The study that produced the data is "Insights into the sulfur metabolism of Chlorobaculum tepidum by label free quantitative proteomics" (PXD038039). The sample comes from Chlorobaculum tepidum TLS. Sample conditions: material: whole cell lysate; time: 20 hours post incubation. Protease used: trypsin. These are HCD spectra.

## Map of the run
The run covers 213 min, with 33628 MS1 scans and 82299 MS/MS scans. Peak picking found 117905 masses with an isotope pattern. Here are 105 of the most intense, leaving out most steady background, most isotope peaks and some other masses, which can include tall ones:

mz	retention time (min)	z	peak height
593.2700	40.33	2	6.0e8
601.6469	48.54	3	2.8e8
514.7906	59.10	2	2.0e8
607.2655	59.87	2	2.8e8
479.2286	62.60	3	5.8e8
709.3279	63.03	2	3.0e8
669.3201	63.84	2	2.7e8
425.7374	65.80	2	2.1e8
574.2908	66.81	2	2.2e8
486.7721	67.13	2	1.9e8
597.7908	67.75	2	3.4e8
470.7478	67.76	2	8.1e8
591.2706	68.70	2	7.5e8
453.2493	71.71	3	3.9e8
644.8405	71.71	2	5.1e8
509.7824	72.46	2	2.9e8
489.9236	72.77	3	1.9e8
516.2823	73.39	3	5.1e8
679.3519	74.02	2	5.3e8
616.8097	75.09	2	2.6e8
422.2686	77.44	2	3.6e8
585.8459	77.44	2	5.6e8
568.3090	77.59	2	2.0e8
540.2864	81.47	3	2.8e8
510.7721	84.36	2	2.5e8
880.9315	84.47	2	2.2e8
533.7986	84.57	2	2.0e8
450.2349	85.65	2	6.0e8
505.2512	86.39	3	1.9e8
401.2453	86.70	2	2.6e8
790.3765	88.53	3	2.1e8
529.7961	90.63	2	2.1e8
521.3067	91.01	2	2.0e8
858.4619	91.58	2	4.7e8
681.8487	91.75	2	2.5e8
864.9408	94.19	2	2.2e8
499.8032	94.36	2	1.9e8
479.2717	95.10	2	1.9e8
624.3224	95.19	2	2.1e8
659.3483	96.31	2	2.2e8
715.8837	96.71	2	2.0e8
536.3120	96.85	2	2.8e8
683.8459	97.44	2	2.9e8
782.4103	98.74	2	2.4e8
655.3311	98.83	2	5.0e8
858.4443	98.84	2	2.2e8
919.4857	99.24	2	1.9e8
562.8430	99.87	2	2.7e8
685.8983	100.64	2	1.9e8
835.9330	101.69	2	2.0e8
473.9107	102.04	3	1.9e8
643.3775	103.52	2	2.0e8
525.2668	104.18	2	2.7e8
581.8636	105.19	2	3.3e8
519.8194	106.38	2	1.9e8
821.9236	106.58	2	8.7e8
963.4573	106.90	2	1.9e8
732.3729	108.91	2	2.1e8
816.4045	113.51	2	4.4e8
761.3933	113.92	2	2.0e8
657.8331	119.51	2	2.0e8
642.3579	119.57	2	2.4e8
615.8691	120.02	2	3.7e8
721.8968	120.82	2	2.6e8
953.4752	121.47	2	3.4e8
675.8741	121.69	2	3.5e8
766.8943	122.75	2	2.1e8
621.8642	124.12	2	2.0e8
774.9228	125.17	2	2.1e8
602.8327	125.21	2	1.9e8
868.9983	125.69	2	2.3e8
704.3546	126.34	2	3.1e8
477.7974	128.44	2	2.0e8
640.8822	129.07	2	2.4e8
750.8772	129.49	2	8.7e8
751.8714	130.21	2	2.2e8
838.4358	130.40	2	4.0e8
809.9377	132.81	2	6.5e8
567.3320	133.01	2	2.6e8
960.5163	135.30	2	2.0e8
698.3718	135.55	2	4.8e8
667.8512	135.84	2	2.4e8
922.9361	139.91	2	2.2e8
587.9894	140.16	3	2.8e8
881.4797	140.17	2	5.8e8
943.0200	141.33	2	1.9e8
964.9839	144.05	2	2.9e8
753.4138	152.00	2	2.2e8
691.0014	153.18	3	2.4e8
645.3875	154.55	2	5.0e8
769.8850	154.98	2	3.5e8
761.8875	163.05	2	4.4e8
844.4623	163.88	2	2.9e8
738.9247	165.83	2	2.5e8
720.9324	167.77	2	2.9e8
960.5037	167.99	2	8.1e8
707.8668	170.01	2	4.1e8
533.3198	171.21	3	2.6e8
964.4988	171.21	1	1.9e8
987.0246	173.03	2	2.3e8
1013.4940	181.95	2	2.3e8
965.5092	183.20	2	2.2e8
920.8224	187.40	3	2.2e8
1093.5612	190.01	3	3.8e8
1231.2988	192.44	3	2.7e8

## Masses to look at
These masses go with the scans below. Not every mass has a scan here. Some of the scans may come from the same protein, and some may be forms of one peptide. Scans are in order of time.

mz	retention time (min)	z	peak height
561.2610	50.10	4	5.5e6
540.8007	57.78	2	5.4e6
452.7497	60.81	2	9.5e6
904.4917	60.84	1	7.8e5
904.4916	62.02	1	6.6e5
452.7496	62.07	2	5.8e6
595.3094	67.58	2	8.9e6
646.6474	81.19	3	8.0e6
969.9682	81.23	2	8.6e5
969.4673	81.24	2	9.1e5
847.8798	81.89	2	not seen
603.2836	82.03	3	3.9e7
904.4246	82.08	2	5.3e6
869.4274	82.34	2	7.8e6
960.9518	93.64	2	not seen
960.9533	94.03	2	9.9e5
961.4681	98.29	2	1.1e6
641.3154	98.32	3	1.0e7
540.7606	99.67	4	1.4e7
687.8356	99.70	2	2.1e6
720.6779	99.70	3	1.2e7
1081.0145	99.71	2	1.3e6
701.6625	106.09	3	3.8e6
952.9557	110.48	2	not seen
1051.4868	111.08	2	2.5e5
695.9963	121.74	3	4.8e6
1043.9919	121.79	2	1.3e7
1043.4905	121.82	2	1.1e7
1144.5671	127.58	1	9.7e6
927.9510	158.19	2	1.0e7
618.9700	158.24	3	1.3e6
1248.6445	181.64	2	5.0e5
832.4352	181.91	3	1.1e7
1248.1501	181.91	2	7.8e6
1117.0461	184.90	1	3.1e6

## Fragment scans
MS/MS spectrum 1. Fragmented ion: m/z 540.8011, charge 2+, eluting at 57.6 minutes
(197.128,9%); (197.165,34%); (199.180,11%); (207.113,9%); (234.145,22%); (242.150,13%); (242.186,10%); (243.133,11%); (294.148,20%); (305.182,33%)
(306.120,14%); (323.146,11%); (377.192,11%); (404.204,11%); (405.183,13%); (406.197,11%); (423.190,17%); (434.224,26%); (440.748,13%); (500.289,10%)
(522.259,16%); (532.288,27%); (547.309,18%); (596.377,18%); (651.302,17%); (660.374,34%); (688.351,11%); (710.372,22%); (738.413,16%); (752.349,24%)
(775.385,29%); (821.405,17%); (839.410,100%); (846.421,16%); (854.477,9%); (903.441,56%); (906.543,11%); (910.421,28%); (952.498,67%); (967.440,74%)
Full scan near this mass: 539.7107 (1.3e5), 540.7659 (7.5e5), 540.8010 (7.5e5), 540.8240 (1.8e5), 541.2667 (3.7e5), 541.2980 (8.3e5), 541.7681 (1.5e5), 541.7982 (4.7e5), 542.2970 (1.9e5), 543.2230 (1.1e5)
Matched peaks: y(2) = 234.145; y(3) = 305.182; y(4) = 434.224; y(5) = 547.309; y(6) = 710.372; y(7) = 839.410; y(8) = 952.498; b(2) = 242.186; y(7)-18 = 821.405; parent-17^2+ = 532.288; IEY internal = 406.197
Possible identities:
1. KIEYIEASK, confident
Likely also present: IGASTEVEM(+15.99)K/2 at m/z 540.76, with b(3) = 242.150; y(2) = 294.148; y(3) = 423.190; y(4) = 522.259; y(5) = 651.302; y(6) = 752.349; y(8) = 910.421; y(9) = 967.440

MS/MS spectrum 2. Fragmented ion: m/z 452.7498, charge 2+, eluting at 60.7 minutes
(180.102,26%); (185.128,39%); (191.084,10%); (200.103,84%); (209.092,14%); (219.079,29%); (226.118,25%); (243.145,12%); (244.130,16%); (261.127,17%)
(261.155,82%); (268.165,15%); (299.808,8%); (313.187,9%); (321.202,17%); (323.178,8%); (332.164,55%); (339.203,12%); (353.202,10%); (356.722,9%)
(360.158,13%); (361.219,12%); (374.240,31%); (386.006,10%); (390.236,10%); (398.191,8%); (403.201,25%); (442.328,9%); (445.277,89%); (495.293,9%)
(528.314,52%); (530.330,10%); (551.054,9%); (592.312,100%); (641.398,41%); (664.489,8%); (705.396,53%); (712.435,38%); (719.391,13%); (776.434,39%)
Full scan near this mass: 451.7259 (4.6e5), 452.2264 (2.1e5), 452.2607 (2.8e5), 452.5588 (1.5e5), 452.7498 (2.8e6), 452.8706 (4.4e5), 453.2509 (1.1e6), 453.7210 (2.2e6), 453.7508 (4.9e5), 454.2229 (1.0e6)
Matched peaks: y(2) = 261.155; y(3) = 374.240; y(4) = 445.277; y(5) = 592.312; y(6) = 705.396; y(6)^2+ = 353.202; y(7) = 776.434; b(3) = 200.103; b(4) = 313.187; y(2)-18 = 243.145; y(2)-17 = 244.130; y(5)-64 = 528.314; y(6)-64 = 641.398; y(6)-64^2+ = 321.202; y(7)-64 = 712.435; AL internal = 185.128; M(+15.99)A-28 internal = 191.084; M(+15.99)A internal = 219.079; LM(+15.99) internal = 261.127; ALM(+15.99) internal = 332.164; AALM(+15.99) internal = 403.201
Possible identities:
1. GAALM(+15.99)ALNK, confident

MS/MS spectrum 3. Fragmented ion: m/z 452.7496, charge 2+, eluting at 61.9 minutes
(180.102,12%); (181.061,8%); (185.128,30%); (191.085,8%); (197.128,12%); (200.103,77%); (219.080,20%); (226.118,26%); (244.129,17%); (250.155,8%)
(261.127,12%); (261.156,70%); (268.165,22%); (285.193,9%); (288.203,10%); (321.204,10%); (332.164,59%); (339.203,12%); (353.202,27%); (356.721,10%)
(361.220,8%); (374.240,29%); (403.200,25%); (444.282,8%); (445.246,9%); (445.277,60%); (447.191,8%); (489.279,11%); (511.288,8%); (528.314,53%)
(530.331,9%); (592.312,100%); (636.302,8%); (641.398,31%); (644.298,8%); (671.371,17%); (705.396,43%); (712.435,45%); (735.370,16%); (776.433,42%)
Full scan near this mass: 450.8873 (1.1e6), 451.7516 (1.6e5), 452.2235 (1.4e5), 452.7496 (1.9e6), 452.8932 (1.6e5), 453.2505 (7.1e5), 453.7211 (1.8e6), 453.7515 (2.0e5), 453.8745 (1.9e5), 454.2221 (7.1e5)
Same precursor as scan 2. Recurring here: that scan's b(3), y(2), y(3), y(4), y(5), y(6), y(6)^2+ and y(7).
Matched peaks: y(2) = 261.156; y(3) = 374.240; y(4) = 445.277; y(5) = 592.312; y(6) = 705.396; y(6)^2+ = 353.202; y(7) = 776.433; b(3) = 200.103; y(2)-17 = 244.129; y(5)-64 = 528.314; y(6)-64 = 641.398; y(6)-64^2+ = 321.204; y(7)-64 = 712.435; AL internal = 185.128; M(+15.99)A-28 internal = 191.085; M(+15.99)A internal = 219.080; LM(+15.99) internal = 261.127; ALM(+15.99) internal = 332.164; AALM(+15.99) internal = 403.200; LM(+15.99)AL internal = 445.246
Possible identities:
1. GAALM(+15.99)ALNK, confident

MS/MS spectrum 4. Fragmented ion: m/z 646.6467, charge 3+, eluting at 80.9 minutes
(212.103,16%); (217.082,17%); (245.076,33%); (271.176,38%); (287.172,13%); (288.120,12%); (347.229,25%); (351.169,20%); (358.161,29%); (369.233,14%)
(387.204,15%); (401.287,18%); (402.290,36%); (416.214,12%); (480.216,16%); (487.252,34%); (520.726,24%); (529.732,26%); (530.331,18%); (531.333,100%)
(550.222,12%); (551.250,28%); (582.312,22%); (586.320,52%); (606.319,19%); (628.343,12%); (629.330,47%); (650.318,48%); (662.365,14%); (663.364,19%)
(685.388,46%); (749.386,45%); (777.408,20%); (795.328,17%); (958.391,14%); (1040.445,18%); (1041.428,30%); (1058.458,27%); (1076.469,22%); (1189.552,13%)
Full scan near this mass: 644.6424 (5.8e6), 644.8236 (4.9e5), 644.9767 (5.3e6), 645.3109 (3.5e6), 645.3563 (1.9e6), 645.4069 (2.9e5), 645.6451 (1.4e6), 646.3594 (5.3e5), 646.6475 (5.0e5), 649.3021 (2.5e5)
Matched peaks: y(3) = 351.169; y(4) = 480.216; y(5) = 551.250; y(6) = 650.318; y(7) = 749.386; b(10) = 1076.469; b(11) = 1189.552; y(3)-64 = 287.172; y(4)-64 = 416.214; y(5)-64 = 487.252; y(6)-64 = 586.320; y(7)-64 = 685.388; b(5)-17 = 550.222; b(8)-17 = 795.328; b(9)-17 = 958.391; b(10)-18 = 1058.458; b(10)-18^2+ = 529.732
Possible identities:
1. QSDVHSGTYTIVVAEGM(+15.99)K, probable

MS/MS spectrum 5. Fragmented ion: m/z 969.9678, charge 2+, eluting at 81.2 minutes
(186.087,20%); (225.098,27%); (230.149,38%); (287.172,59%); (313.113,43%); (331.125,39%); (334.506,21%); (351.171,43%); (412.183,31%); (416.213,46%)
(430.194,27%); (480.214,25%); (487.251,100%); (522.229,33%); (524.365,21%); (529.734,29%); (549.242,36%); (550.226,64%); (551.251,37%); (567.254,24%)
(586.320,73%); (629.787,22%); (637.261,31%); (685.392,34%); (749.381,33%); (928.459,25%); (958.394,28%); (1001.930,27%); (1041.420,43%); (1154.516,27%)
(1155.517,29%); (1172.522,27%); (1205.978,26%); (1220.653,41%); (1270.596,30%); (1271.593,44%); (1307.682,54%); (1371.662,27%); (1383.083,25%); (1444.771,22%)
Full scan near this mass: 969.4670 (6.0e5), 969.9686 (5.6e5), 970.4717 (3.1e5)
Matched peaks: y(3) = 351.171; y(4) = 480.214; y(5) = 551.251; y(7) = 749.381; b(3) = 331.125; b(4) = 430.194; b(5) = 567.254; y(2)-64 = 230.149; y(3)-64 = 287.172; y(4)-64 = 416.213; y(5)-64 = 487.251; y(6)-64 = 586.320; y(7)-64 = 685.392; y(12)-64 = 1220.653; y(13)-64 = 1307.682; b(3)-18 = 313.113; b(4)-18 = 412.183; b(5)-18 = 549.242; b(5)-17 = 550.226; b(6)-17 = 637.261; b(9)-17 = 958.394; b(10)-18^2+ = 529.734; b(11)-17 = 1172.522; b(12)-18 = 1270.596; b(12)-17 = 1271.593; HS internal = 225.098
Possible identities:
1. QSDVHSGTYTIVVAEGM(+15.99)K via the M+1 peak, probable

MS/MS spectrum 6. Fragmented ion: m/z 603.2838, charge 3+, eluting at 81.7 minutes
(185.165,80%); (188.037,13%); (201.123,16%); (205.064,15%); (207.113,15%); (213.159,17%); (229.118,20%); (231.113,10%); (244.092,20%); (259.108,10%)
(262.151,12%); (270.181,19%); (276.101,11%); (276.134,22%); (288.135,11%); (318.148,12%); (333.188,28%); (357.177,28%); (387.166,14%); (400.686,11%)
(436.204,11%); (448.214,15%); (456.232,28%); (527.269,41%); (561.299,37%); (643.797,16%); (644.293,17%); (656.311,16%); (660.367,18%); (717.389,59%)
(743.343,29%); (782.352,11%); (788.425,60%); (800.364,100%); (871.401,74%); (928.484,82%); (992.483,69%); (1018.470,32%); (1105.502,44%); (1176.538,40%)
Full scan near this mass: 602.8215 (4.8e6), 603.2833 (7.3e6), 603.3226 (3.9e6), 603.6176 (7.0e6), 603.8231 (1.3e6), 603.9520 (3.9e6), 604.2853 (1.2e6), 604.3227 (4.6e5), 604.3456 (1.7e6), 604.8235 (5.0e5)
Matched peaks: y(2) = 262.151; y(4) = 456.232; y(5) = 527.269; y(6) = 656.311; y(7) = 743.343; y(8) = 800.364; y(8)^2+ = 400.686; y(9) = 871.401; y(9)^2+ = 436.204; y(10) = 1018.470; y(11) = 1105.502; y(12) = 1176.538; b(2) = 229.118; b(3) = 357.177; y(8)-18 = 782.352; y(13)-18^2+ = 643.797; y(13)-17^2+ = 644.293; a(2) = 201.123; DQ internal = 244.092; QF internal = 276.134
Possible identities:
1. LDQFQASFAGSEAGHSR, confident
Likely also present: VIGM(+15.99)AGVLDSAR/2 at m/z 602.82, with b(2) = 213.159; b(3) = 270.181; y(3) = 333.188; y(4) = 448.214; y(5) = 561.299; y(6) = 660.367; y(7) = 717.389; y(8) = 788.425; y(10) = 992.483

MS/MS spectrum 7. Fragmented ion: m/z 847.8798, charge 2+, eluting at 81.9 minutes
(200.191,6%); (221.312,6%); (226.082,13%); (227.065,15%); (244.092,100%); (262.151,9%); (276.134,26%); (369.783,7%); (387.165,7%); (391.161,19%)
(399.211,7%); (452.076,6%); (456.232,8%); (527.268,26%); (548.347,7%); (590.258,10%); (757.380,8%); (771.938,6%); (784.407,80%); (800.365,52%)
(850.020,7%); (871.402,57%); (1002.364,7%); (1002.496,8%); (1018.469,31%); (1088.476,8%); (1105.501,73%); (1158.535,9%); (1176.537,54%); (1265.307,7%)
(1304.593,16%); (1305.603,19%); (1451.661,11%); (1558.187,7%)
Against scan 6, this peptide measures about 113.08 Da lighter. Shared peaks include that scan's y(2), y(4), y(5), y(8), y(9), y(10), y(11) and y(12). Moved by the same mass: that scan's b(3) to 244.092 (b(2) here).
Matched peaks: y(2) = 262.151; y(3) = 399.211; y(4) = 456.232; y(5) = 527.268; y(8) = 800.365; y(9) = 871.402; y(10) = 1018.469; y(11) = 1105.501; y(12) = 1176.537; y(13) = 1304.593; y(14) = 1451.661; b(2) = 244.092; b(3) = 391.161; b(5) = 590.258; y(11)-17 = 1088.476; y(12)-18 = 1158.535; b(2)-18 = 226.082; b(2)-17 = 227.065; QF internal = 276.134; y(13) iso1 = 1305.603
Possible identities:
1. DQFQASFAGSEAGHSR, confident

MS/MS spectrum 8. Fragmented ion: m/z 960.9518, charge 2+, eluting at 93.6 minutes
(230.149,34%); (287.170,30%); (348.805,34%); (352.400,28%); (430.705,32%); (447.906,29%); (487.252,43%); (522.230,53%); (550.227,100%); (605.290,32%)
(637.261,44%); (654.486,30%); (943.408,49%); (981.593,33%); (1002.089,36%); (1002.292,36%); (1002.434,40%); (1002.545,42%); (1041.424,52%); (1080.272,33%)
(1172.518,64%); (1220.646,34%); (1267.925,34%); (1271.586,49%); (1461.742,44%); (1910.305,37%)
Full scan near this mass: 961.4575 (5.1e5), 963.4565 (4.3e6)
Matched peaks: b(5) = 550.227; b(6) = 637.261; b(11) = 1172.518; b(12) = 1271.586; y(2)-64 = 230.149; y(3)-64 = 287.170; y(5)-64 = 487.252; y(12)-64 = 1220.646; b(10)-18 = 1041.424; a(5) = 522.230
Possible identities:
1. (-17.03)-QSDVHSGTYTIVVAEGM(+15.99)K, possible

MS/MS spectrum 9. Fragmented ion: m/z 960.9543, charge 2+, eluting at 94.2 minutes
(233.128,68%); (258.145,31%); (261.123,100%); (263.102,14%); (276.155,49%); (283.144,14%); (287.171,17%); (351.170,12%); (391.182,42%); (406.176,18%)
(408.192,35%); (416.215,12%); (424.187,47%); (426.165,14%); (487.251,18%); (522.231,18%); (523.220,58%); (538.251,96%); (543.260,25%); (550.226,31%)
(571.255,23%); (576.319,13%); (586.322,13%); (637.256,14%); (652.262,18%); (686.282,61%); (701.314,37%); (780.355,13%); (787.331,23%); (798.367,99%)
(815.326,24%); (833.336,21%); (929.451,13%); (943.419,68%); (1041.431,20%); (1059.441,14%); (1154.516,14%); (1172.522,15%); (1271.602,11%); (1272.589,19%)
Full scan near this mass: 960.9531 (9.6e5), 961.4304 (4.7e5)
Relative to scan 4, this peptide measures about 17.02 Da lighter. Recurring here: that scan's y(3). Moved by the same mass: scan 4's b(10) to 1059.441, b(11) to 1172.522.
Matched peaks: y(3) = 351.170; b(5) = 550.226; b(6) = 637.256; b(10) = 1059.441; b(11) = 1172.522; b(12) = 1271.602; y(3)-64 = 287.171; y(4)-64 = 416.215; y(5)-64 = 487.251; y(6)-64 = 586.322; b(10)-18 = 1041.431; b(11)-18 = 1154.516; a(5) = 522.231
Possible identities:
1. (-17.03)-QSDVHSGTYTIVVAEGM(+15.99)K, probable

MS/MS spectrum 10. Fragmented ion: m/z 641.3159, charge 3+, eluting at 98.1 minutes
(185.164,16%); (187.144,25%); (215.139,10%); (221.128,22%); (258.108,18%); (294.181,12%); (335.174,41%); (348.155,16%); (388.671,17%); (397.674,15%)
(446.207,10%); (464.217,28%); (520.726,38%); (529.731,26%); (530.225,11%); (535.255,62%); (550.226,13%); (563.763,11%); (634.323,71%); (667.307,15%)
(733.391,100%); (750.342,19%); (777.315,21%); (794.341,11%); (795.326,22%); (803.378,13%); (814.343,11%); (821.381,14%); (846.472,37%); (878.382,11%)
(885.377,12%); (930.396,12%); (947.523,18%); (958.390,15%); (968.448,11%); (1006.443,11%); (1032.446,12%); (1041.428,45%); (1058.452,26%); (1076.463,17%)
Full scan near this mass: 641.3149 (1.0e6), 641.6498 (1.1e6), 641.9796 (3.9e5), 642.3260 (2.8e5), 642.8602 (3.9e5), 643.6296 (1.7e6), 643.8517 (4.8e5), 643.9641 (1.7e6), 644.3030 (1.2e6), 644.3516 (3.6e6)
Relative to scan 4, this peptide measures about 15.99 Da lighter. The peaks in common include that scan's b(10). Shifted by that mass: that scan's y(3) to 335.174, y(4) to 464.217, y(5) to 535.255, y(6) to 634.323, y(7) to 733.391.
Matched peaks: y(3) = 335.174; y(4) = 464.217; y(5) = 535.255; y(6) = 634.323; y(7) = 733.391; y(8) = 846.472; y(9) = 947.523; b(10) = 1076.463; y(4)-18 = 446.207; b(5)-17 = 550.226; b(8)-18 = 794.341; b(8)-17 = 795.326; b(8)-18^2+ = 397.674; b(9)-17 = 958.390; b(10)-18 = 1058.452; b(10)-18^2+ = 529.731; b(10)-17^2+ = 530.225; TI-28 internal = 187.144; TI internal = 215.139; AEG internal = 258.108
Possible identities:
1. QSDVHSGTYTIVVAEGMK, probable

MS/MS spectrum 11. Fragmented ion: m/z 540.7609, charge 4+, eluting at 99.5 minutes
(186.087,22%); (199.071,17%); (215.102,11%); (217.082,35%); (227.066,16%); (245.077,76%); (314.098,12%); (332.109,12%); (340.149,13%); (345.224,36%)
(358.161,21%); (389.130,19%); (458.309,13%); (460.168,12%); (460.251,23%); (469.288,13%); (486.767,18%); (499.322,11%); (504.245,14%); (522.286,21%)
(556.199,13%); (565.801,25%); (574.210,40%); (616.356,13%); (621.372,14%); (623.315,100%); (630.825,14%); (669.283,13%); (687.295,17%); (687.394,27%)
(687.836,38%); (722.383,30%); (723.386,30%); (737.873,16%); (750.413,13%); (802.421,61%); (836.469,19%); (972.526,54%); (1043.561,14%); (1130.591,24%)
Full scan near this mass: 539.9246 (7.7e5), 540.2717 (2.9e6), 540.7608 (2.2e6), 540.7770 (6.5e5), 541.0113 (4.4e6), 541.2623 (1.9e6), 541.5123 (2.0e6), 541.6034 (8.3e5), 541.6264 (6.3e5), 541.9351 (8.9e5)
Matched peaks: y(4) = 469.288; y(5) = 616.356; y(6) = 687.394; y(7) = 802.421; y(9) = 972.526; y(9)^2+ = 486.767; y(10) = 1043.561; y(10)^2+ = 522.286; y(11) = 1130.591; y(11)^2+ = 565.801; y(13)^2+ = 687.836; b(2) = 186.087; b(6) = 574.210; b(7) = 687.295; b(6)-18 = 556.199; b(7)-18 = 669.283; TD-18 internal = 199.071; VD internal = 215.102; TD internal = 217.082; DES-18 internal = 314.098; DES internal = 332.109; DGTD internal = 389.130
Possible identities:
1. NADGTDIVDESAGIDAFGHKK, confident
Likely also present: EDLVYDLGR/2 at m/z 540.27, with b(2) = 245.077; y(3) = 345.224; b(3) = 358.161; y(4) = 460.251; y(5) = 623.315; y(6) = 722.383

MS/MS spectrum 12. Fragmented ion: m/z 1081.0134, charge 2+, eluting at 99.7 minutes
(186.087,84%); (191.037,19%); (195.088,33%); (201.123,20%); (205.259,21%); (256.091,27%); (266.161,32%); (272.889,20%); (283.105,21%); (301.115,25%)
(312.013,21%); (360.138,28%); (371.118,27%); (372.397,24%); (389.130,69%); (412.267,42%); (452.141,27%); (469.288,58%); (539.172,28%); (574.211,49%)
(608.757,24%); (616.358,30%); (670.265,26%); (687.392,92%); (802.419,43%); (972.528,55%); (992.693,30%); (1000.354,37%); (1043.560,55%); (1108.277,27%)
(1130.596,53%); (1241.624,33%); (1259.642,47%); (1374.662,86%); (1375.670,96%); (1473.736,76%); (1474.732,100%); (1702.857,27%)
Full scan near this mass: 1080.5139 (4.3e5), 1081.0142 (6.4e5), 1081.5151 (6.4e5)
Matched peaks: y(3) = 412.267; y(4) = 469.288; y(5) = 616.358; y(6) = 687.392; y(7) = 802.419; y(9) = 972.528; y(10) = 1043.560; y(11) = 1130.596; y(12) = 1259.642; y(13) = 1374.662; y(14) = 1473.736; b(2) = 186.087; b(3) = 301.115; b(6) = 574.211; y(12)-18 = 1241.624; b(3)-18 = 283.105; b(7)-17 = 670.265; GH internal = 195.088; HK internal = 266.161; DGTD internal = 389.130; y(13) iso1 = 1375.670; y(14) iso1 = 1474.732
Possible identities:
1. NADGTDIVDESAGIDAFGHKK via the M+1 peak, confident

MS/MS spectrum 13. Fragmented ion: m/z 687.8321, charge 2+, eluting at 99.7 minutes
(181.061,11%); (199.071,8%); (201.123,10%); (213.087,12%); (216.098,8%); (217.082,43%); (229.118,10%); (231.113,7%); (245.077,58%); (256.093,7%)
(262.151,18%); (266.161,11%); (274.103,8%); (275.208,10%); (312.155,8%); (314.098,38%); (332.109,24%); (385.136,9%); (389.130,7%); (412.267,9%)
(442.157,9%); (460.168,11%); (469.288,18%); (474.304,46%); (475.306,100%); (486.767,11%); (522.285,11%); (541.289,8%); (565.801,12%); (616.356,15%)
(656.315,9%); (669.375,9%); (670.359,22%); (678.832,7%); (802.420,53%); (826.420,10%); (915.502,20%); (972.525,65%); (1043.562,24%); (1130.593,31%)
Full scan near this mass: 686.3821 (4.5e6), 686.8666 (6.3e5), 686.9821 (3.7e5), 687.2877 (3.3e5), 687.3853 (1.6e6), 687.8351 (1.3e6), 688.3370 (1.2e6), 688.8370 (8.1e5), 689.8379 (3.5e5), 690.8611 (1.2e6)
Against scan 11, the neutral mass is about 785.36 Da lighter. The two peak together, so the shorter may have broken off the longer in the ion source. Shared peaks include scan 11's y(5), y(7), y(9), y(9)^2+, y(10), y(10)^2+, y(11) and y(11)^2+.
Matched peaks: y(2) = 275.208; y(3) = 412.267; y(4) = 469.288; y(5) = 616.356; y(7) = 802.420; y(8) = 915.502; y(9) = 972.525; y(9)^2+ = 486.767; y(10) = 1043.562; y(10)^2+ = 522.285; y(11) = 1130.593; y(11)^2+ = 565.801; b(2) = 245.077; b(3) = 332.109; b(5) = 460.168; b(3)-18 = 314.098; b(4)-18 = 385.136; b(5)-18 = 442.157; a(2) = 217.082; parent-18^2+ = 678.832; ID-28 internal = 201.123; SAG internal = 216.098; ID internal = 229.118; HK internal = 266.161
Possible identities:
1. DESAGIDAFGHKK, probable

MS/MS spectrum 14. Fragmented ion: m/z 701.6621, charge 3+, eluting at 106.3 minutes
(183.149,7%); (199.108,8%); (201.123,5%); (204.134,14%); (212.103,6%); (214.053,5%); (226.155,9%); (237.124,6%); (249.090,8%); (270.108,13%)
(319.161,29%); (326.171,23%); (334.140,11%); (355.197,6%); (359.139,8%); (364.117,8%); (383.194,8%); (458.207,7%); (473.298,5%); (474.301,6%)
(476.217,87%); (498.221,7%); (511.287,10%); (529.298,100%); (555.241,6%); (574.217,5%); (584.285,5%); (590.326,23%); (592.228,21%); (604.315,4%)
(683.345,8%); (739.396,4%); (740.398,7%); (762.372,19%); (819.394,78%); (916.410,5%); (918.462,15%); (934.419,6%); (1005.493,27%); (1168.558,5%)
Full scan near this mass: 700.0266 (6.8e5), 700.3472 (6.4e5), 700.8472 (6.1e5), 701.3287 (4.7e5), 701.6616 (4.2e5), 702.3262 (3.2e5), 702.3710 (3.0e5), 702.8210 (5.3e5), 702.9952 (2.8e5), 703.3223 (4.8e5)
Matched peaks: y(5) = 590.326; y(7) = 762.372; y(8) = 819.394; y(9) = 918.462; y(10) = 1005.493; y(11) = 1168.558; b(2) = 249.090; b(3) = 364.117; b(5) = 592.228; b(8) = 934.419; b(5)-18 = 574.217; b(8)-18 = 916.410
Possible identities:
1. TM(+15.99)DLDLQTYSVGGDSTINR via the M+1 peak, confident

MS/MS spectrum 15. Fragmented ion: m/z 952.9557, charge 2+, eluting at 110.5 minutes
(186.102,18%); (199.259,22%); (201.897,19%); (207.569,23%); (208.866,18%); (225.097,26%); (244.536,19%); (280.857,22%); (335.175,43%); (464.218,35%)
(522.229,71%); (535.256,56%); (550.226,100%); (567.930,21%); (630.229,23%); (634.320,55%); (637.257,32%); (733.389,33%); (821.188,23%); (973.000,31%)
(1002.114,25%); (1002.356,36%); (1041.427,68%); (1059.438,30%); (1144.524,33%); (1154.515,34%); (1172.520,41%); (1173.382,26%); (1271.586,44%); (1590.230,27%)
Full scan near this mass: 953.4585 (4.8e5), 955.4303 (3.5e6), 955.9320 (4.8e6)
Relative to scan 9, this peptide measures about 16.00 Da lighter. The peaks in common include that scan's b(5), b(6), b(10), b(11) and b(12). Shifted by that mass: scan 9's y(3) to 335.175.
Matched peaks: y(3) = 335.175; y(4) = 464.218; y(5) = 535.256; y(6) = 634.320; y(7) = 733.389; b(5) = 550.226; b(6) = 637.257; b(10) = 1059.438; b(11) = 1172.520; b(12) = 1271.586; b(10)-18 = 1041.427; b(11)-18 = 1154.515; a(5) = 522.229; a(11) = 1144.524; HS internal = 225.097
Possible identities:
1. (-17.03)-QSDVHSGTYTIVVAEGMK, probable

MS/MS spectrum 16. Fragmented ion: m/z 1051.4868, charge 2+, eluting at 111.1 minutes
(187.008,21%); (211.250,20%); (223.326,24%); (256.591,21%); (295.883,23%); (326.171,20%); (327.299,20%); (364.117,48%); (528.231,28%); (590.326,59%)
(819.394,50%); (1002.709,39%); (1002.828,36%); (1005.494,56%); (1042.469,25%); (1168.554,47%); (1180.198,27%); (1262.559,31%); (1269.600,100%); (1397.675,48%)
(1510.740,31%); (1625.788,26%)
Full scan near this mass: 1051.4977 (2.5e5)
Matched peaks: y(5) = 590.326; y(8) = 819.394; y(10) = 1005.494; y(11) = 1168.554; y(12) = 1269.600; y(13) = 1397.675; y(14) = 1510.740; y(15) = 1625.788; b(3) = 364.117; b(5)-64 = 528.231; parent-18^2+ = 1042.469
Possible identities:
1. TM(+15.99)DLDLQTYSVGGDSTINR, confident

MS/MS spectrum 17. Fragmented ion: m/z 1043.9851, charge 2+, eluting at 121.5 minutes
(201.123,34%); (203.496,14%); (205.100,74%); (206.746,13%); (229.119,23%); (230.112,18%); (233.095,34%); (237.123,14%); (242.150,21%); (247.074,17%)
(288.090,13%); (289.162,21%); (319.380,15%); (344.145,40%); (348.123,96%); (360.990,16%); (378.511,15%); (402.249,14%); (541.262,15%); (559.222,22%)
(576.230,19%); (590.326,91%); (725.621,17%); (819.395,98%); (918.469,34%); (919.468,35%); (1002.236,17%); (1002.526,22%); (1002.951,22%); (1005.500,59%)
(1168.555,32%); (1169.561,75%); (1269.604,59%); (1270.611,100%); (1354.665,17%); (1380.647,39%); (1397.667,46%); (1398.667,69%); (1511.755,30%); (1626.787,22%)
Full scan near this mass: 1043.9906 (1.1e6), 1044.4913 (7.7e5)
Relative to scan 16, this peptide measures about 15.00 Da lighter. Shared peaks include that scan's y(5), y(8), y(10), y(11) and y(12).
Matched peaks: y(2) = 289.162; y(3) = 402.249; y(5) = 590.326; y(8) = 819.395; y(9) = 918.469; y(10) = 1005.500; y(11) = 1168.555; y(12) = 1269.604; y(13) = 1398.667; y(14) = 1511.755; y(15) = 1626.787; b(2) = 233.095; b(3) = 348.123; b(5) = 576.230; y(13)-18 = 1380.647; a(2) = 205.100; DL-28 internal = 201.123; DL internal = 229.119; MD internal = 247.074; DLD internal = 344.145; y(9) iso1 = 919.468
Possible identities:
1. TMDLDLQ(+0.98)TYSVGGDSTINR, probable
2. TMDLDLQTYSVGGDSTINR via the M+1 peak, unlikely
Either deamidation, or the instrument picked a heavier isotope.

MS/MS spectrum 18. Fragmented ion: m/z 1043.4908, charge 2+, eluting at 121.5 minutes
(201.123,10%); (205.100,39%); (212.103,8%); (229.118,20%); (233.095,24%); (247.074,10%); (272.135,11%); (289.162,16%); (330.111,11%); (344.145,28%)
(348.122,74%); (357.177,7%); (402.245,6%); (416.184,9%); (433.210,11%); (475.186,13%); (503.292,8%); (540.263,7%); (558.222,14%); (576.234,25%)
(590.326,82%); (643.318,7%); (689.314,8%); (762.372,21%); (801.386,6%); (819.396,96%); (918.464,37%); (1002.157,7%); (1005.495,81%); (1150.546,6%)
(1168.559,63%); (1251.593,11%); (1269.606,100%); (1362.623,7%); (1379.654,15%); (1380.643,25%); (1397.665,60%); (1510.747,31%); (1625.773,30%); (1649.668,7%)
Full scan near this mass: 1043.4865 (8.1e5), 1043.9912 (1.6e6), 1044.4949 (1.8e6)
Relative to scan 17, the neutral mass is about 0.99 Da lighter. The peaks in common include scan 17's y(2), y(3), y(5), y(8), y(9), y(10), y(11) and y(12). Shifted by that mass: scan 17's y(13) to 1397.665, y(14) to 1510.747, y(15) to 1625.773.
Matched peaks: y(2) = 289.162; y(3) = 402.245; y(4) = 503.292; y(5) = 590.326; y(7) = 762.372; y(8) = 819.396; y(9) = 918.464; y(10) = 1005.495; y(11) = 1168.559; y(12) = 1269.606; y(13) = 1397.665; y(14) = 1510.747; y(15) = 1625.773; b(2) = 233.095; b(3) = 348.122; b(5) = 576.234; b(6) = 689.314; y(2)-17 = 272.135; y(8)-18 = 801.386; y(11)-18 = 1150.546; y(12)-18 = 1251.593; y(13)-18 = 1379.654; y(13)-17 = 1380.643; b(3)-18 = 330.111; b(5)-18 = 558.222; a(2) = 205.100; DL-28 internal = 201.123; DL internal = 229.118; MD internal = 247.074; DLD internal = 344.145; DLQ internal = 357.177; MDLD internal = 475.186
Possible identities:
1. TMDLDLQTYSVGGDSTINR, confident

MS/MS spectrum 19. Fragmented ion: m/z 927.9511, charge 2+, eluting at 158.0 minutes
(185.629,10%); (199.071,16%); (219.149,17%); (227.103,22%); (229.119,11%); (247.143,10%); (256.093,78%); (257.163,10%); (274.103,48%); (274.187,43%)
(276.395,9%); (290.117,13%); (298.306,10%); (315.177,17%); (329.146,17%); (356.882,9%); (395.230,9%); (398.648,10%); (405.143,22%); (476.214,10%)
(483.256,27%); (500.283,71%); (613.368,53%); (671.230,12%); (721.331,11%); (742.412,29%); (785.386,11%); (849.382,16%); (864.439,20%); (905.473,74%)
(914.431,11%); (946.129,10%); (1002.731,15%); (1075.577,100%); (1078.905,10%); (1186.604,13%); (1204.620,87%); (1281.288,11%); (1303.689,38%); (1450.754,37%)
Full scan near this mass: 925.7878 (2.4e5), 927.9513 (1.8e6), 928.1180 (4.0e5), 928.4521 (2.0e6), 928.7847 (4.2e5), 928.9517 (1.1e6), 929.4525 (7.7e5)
Matched peaks: y(2) = 274.187; y(4) = 500.283; y(5) = 613.368; y(6) = 742.412; y(7) = 905.473; y(9) = 1075.577; y(10) = 1204.620; y(11) = 1303.689; y(12) = 1450.754; b(3) = 274.103; b(4) = 405.143; y(2)-17 = 257.163; y(4)-17 = 483.256; y(10)-18 = 1186.604; b(2)-18 = 199.071; b(3)-18 = 256.093; FV-28 internal = 219.149; PE internal = 227.103; VE internal = 229.119; FV internal = 247.143; TGM internal = 290.117
Possible identities:
1. DTGMFVEGIYEIPEVR, confident

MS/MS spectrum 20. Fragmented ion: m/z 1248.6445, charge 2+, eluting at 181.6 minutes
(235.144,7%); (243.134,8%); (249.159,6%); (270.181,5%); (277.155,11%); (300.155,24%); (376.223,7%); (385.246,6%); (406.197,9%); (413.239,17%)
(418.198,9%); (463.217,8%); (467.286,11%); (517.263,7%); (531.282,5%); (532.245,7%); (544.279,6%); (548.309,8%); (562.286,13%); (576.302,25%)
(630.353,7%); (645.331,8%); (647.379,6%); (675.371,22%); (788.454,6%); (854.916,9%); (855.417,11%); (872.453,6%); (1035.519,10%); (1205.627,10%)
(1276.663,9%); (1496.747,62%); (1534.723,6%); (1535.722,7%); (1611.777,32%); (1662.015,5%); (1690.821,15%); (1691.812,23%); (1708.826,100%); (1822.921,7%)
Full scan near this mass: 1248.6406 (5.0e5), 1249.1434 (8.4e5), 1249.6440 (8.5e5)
Matched peaks: y(4) = 532.245; y(5) = 645.331; y(7) = 872.453; y(8) = 1035.519; y(10) = 1205.627; y(11) = 1276.663; y(13) = 1496.747; y(14) = 1611.777; y(15) = 1708.826; y(15)^2+ = 854.916; b(3) = 300.155; b(4) = 413.239; b(5) = 576.302; b(6) = 675.371; b(7) = 788.454; y(15)-18 = 1690.821; y(15)-17 = 1691.812; a(4) = 385.246; a(5) = 548.309; a(6) = 647.379; LE internal = 243.134; LY-28 internal = 249.159; LY internal = 277.155; LYV internal = 376.223; ELY internal = 406.197; y(15)^2+ iso1 = 855.417
Possible identities:
1. GLELYVIPN(+0.98)GYAGLYNLLNQDR, probable

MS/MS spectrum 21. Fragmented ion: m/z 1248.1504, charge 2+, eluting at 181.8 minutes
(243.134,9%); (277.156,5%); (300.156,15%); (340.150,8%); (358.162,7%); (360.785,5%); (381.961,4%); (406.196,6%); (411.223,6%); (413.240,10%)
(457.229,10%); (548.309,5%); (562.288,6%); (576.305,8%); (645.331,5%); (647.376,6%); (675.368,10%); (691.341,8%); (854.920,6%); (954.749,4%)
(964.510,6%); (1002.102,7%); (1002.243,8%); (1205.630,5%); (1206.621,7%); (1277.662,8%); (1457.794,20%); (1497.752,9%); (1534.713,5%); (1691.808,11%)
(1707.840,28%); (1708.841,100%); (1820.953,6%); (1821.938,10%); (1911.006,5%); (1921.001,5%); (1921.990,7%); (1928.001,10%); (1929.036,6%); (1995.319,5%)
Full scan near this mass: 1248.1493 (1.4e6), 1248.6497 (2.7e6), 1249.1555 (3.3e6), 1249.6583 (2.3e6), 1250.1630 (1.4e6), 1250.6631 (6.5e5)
Relative to scan 20, the neutral mass is about 0.99 Da lighter. Recurring here: that scan's b(3), b(4), b(5), b(6), y(5) and y(10). Shifted by that mass: that scan's y(15) to 1707.840.
Matched peaks: y(5) = 645.331; y(10) = 1205.630; y(15) = 1707.840; y(16) = 1820.953; b(3) = 300.156; b(4) = 413.240; b(5) = 576.305; b(6) = 675.368; a(5) = 548.309; a(6) = 647.376; ELY internal = 406.196
Possible identities:
1. GLELYVIPNGYAGLYNLLNQDR, probable

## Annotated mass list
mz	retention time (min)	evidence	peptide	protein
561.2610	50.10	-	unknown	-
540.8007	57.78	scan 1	KIEYIEASK	pfk-1
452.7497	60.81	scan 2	GAALM(+15.99)ALNK	pfk-1
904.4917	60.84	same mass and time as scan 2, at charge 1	GAALM(+15.99)ALNK	pfk-1
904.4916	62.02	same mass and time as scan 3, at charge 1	GAALM(+15.99)ALNK	pfk-1
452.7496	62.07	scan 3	GAALM(+15.99)ALNK	pfk-1
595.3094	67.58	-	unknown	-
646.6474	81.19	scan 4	QSDVHSGTYTIVVAEGM(+15.99)K	pfk-1
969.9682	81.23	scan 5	QSDVHSGTYTIVVAEGM(+15.99)K via the M+1 peak	pfk-1
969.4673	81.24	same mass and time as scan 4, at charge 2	QSDVHSGTYTIVVAEGM(+15.99)K	pfk-1
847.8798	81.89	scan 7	DQFQASFAGSEAGHSR	pfk-1
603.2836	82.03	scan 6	LDQFQASFAGSEAGHSR	pfk-1
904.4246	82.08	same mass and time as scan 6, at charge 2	LDQFQASFAGSEAGHSR	pfk-1
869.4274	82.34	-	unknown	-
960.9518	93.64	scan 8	(-17.03)-QSDVHSGTYTIVVAEGM(+15.99)K (uncertain)	pfk-1, if the peptide is right
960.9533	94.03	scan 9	(-17.03)-QSDVHSGTYTIVVAEGM(+15.99)K	pfk-1
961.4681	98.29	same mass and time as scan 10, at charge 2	QSDVHSGTYTIVVAEGMK	pfk-1
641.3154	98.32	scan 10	QSDVHSGTYTIVVAEGMK	pfk-1
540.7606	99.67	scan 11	NADGTDIVDESAGIDAFGHKK	pfk-1
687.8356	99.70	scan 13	DESAGIDAFGHKK	pfk-1
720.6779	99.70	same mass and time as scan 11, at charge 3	NADGTDIVDESAGIDAFGHKK	pfk-1
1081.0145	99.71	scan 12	NADGTDIVDESAGIDAFGHKK via the M+1 peak	pfk-1
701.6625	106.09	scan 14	TM(+15.99)DLDLQTYSVGGDSTINR via the M+1 peak	pfk-1
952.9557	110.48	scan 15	(-17.03)-QSDVHSGTYTIVVAEGMK	pfk-1
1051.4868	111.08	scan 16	TM(+15.99)DLDLQTYSVGGDSTINR	pfk-1
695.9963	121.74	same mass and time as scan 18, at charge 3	TMDLDLQTYSVGGDSTINR	pfk-1
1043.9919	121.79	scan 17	TMDLDLQ(+0.98)TYSVGGDSTINR	pfk-1
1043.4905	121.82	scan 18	TMDLDLQTYSVGGDSTINR	pfk-1
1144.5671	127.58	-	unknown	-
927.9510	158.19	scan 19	DTGMFVEGIYEIPEVR	pfk-1
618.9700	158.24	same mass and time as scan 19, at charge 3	DTGMFVEGIYEIPEVR	pfk-1
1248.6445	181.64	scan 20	GLELYVIPN(+0.98)GYAGLYNLLNQDR	pfk-1
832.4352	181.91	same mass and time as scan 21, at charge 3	GLELYVIPNGYAGLYNLLNQDR	pfk-1
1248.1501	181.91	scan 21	GLELYVIPNGYAGLYNLLNQDR	pfk-1
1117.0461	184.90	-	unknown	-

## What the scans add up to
- Scans 1, 2, 3, 4, 5, 6, 7, 9, 10, 11, 12, 13, 14, 15, 16, 17, 18, 19, 20 and 21: 10 peptides of Phosphofructokinase (pfk-1, Q8KC23). These scans cover residues 22-52, 61-77, 132-150, 220-258, 286-301 and 349-357 of its 401 residues. Scan 8 may belong here too.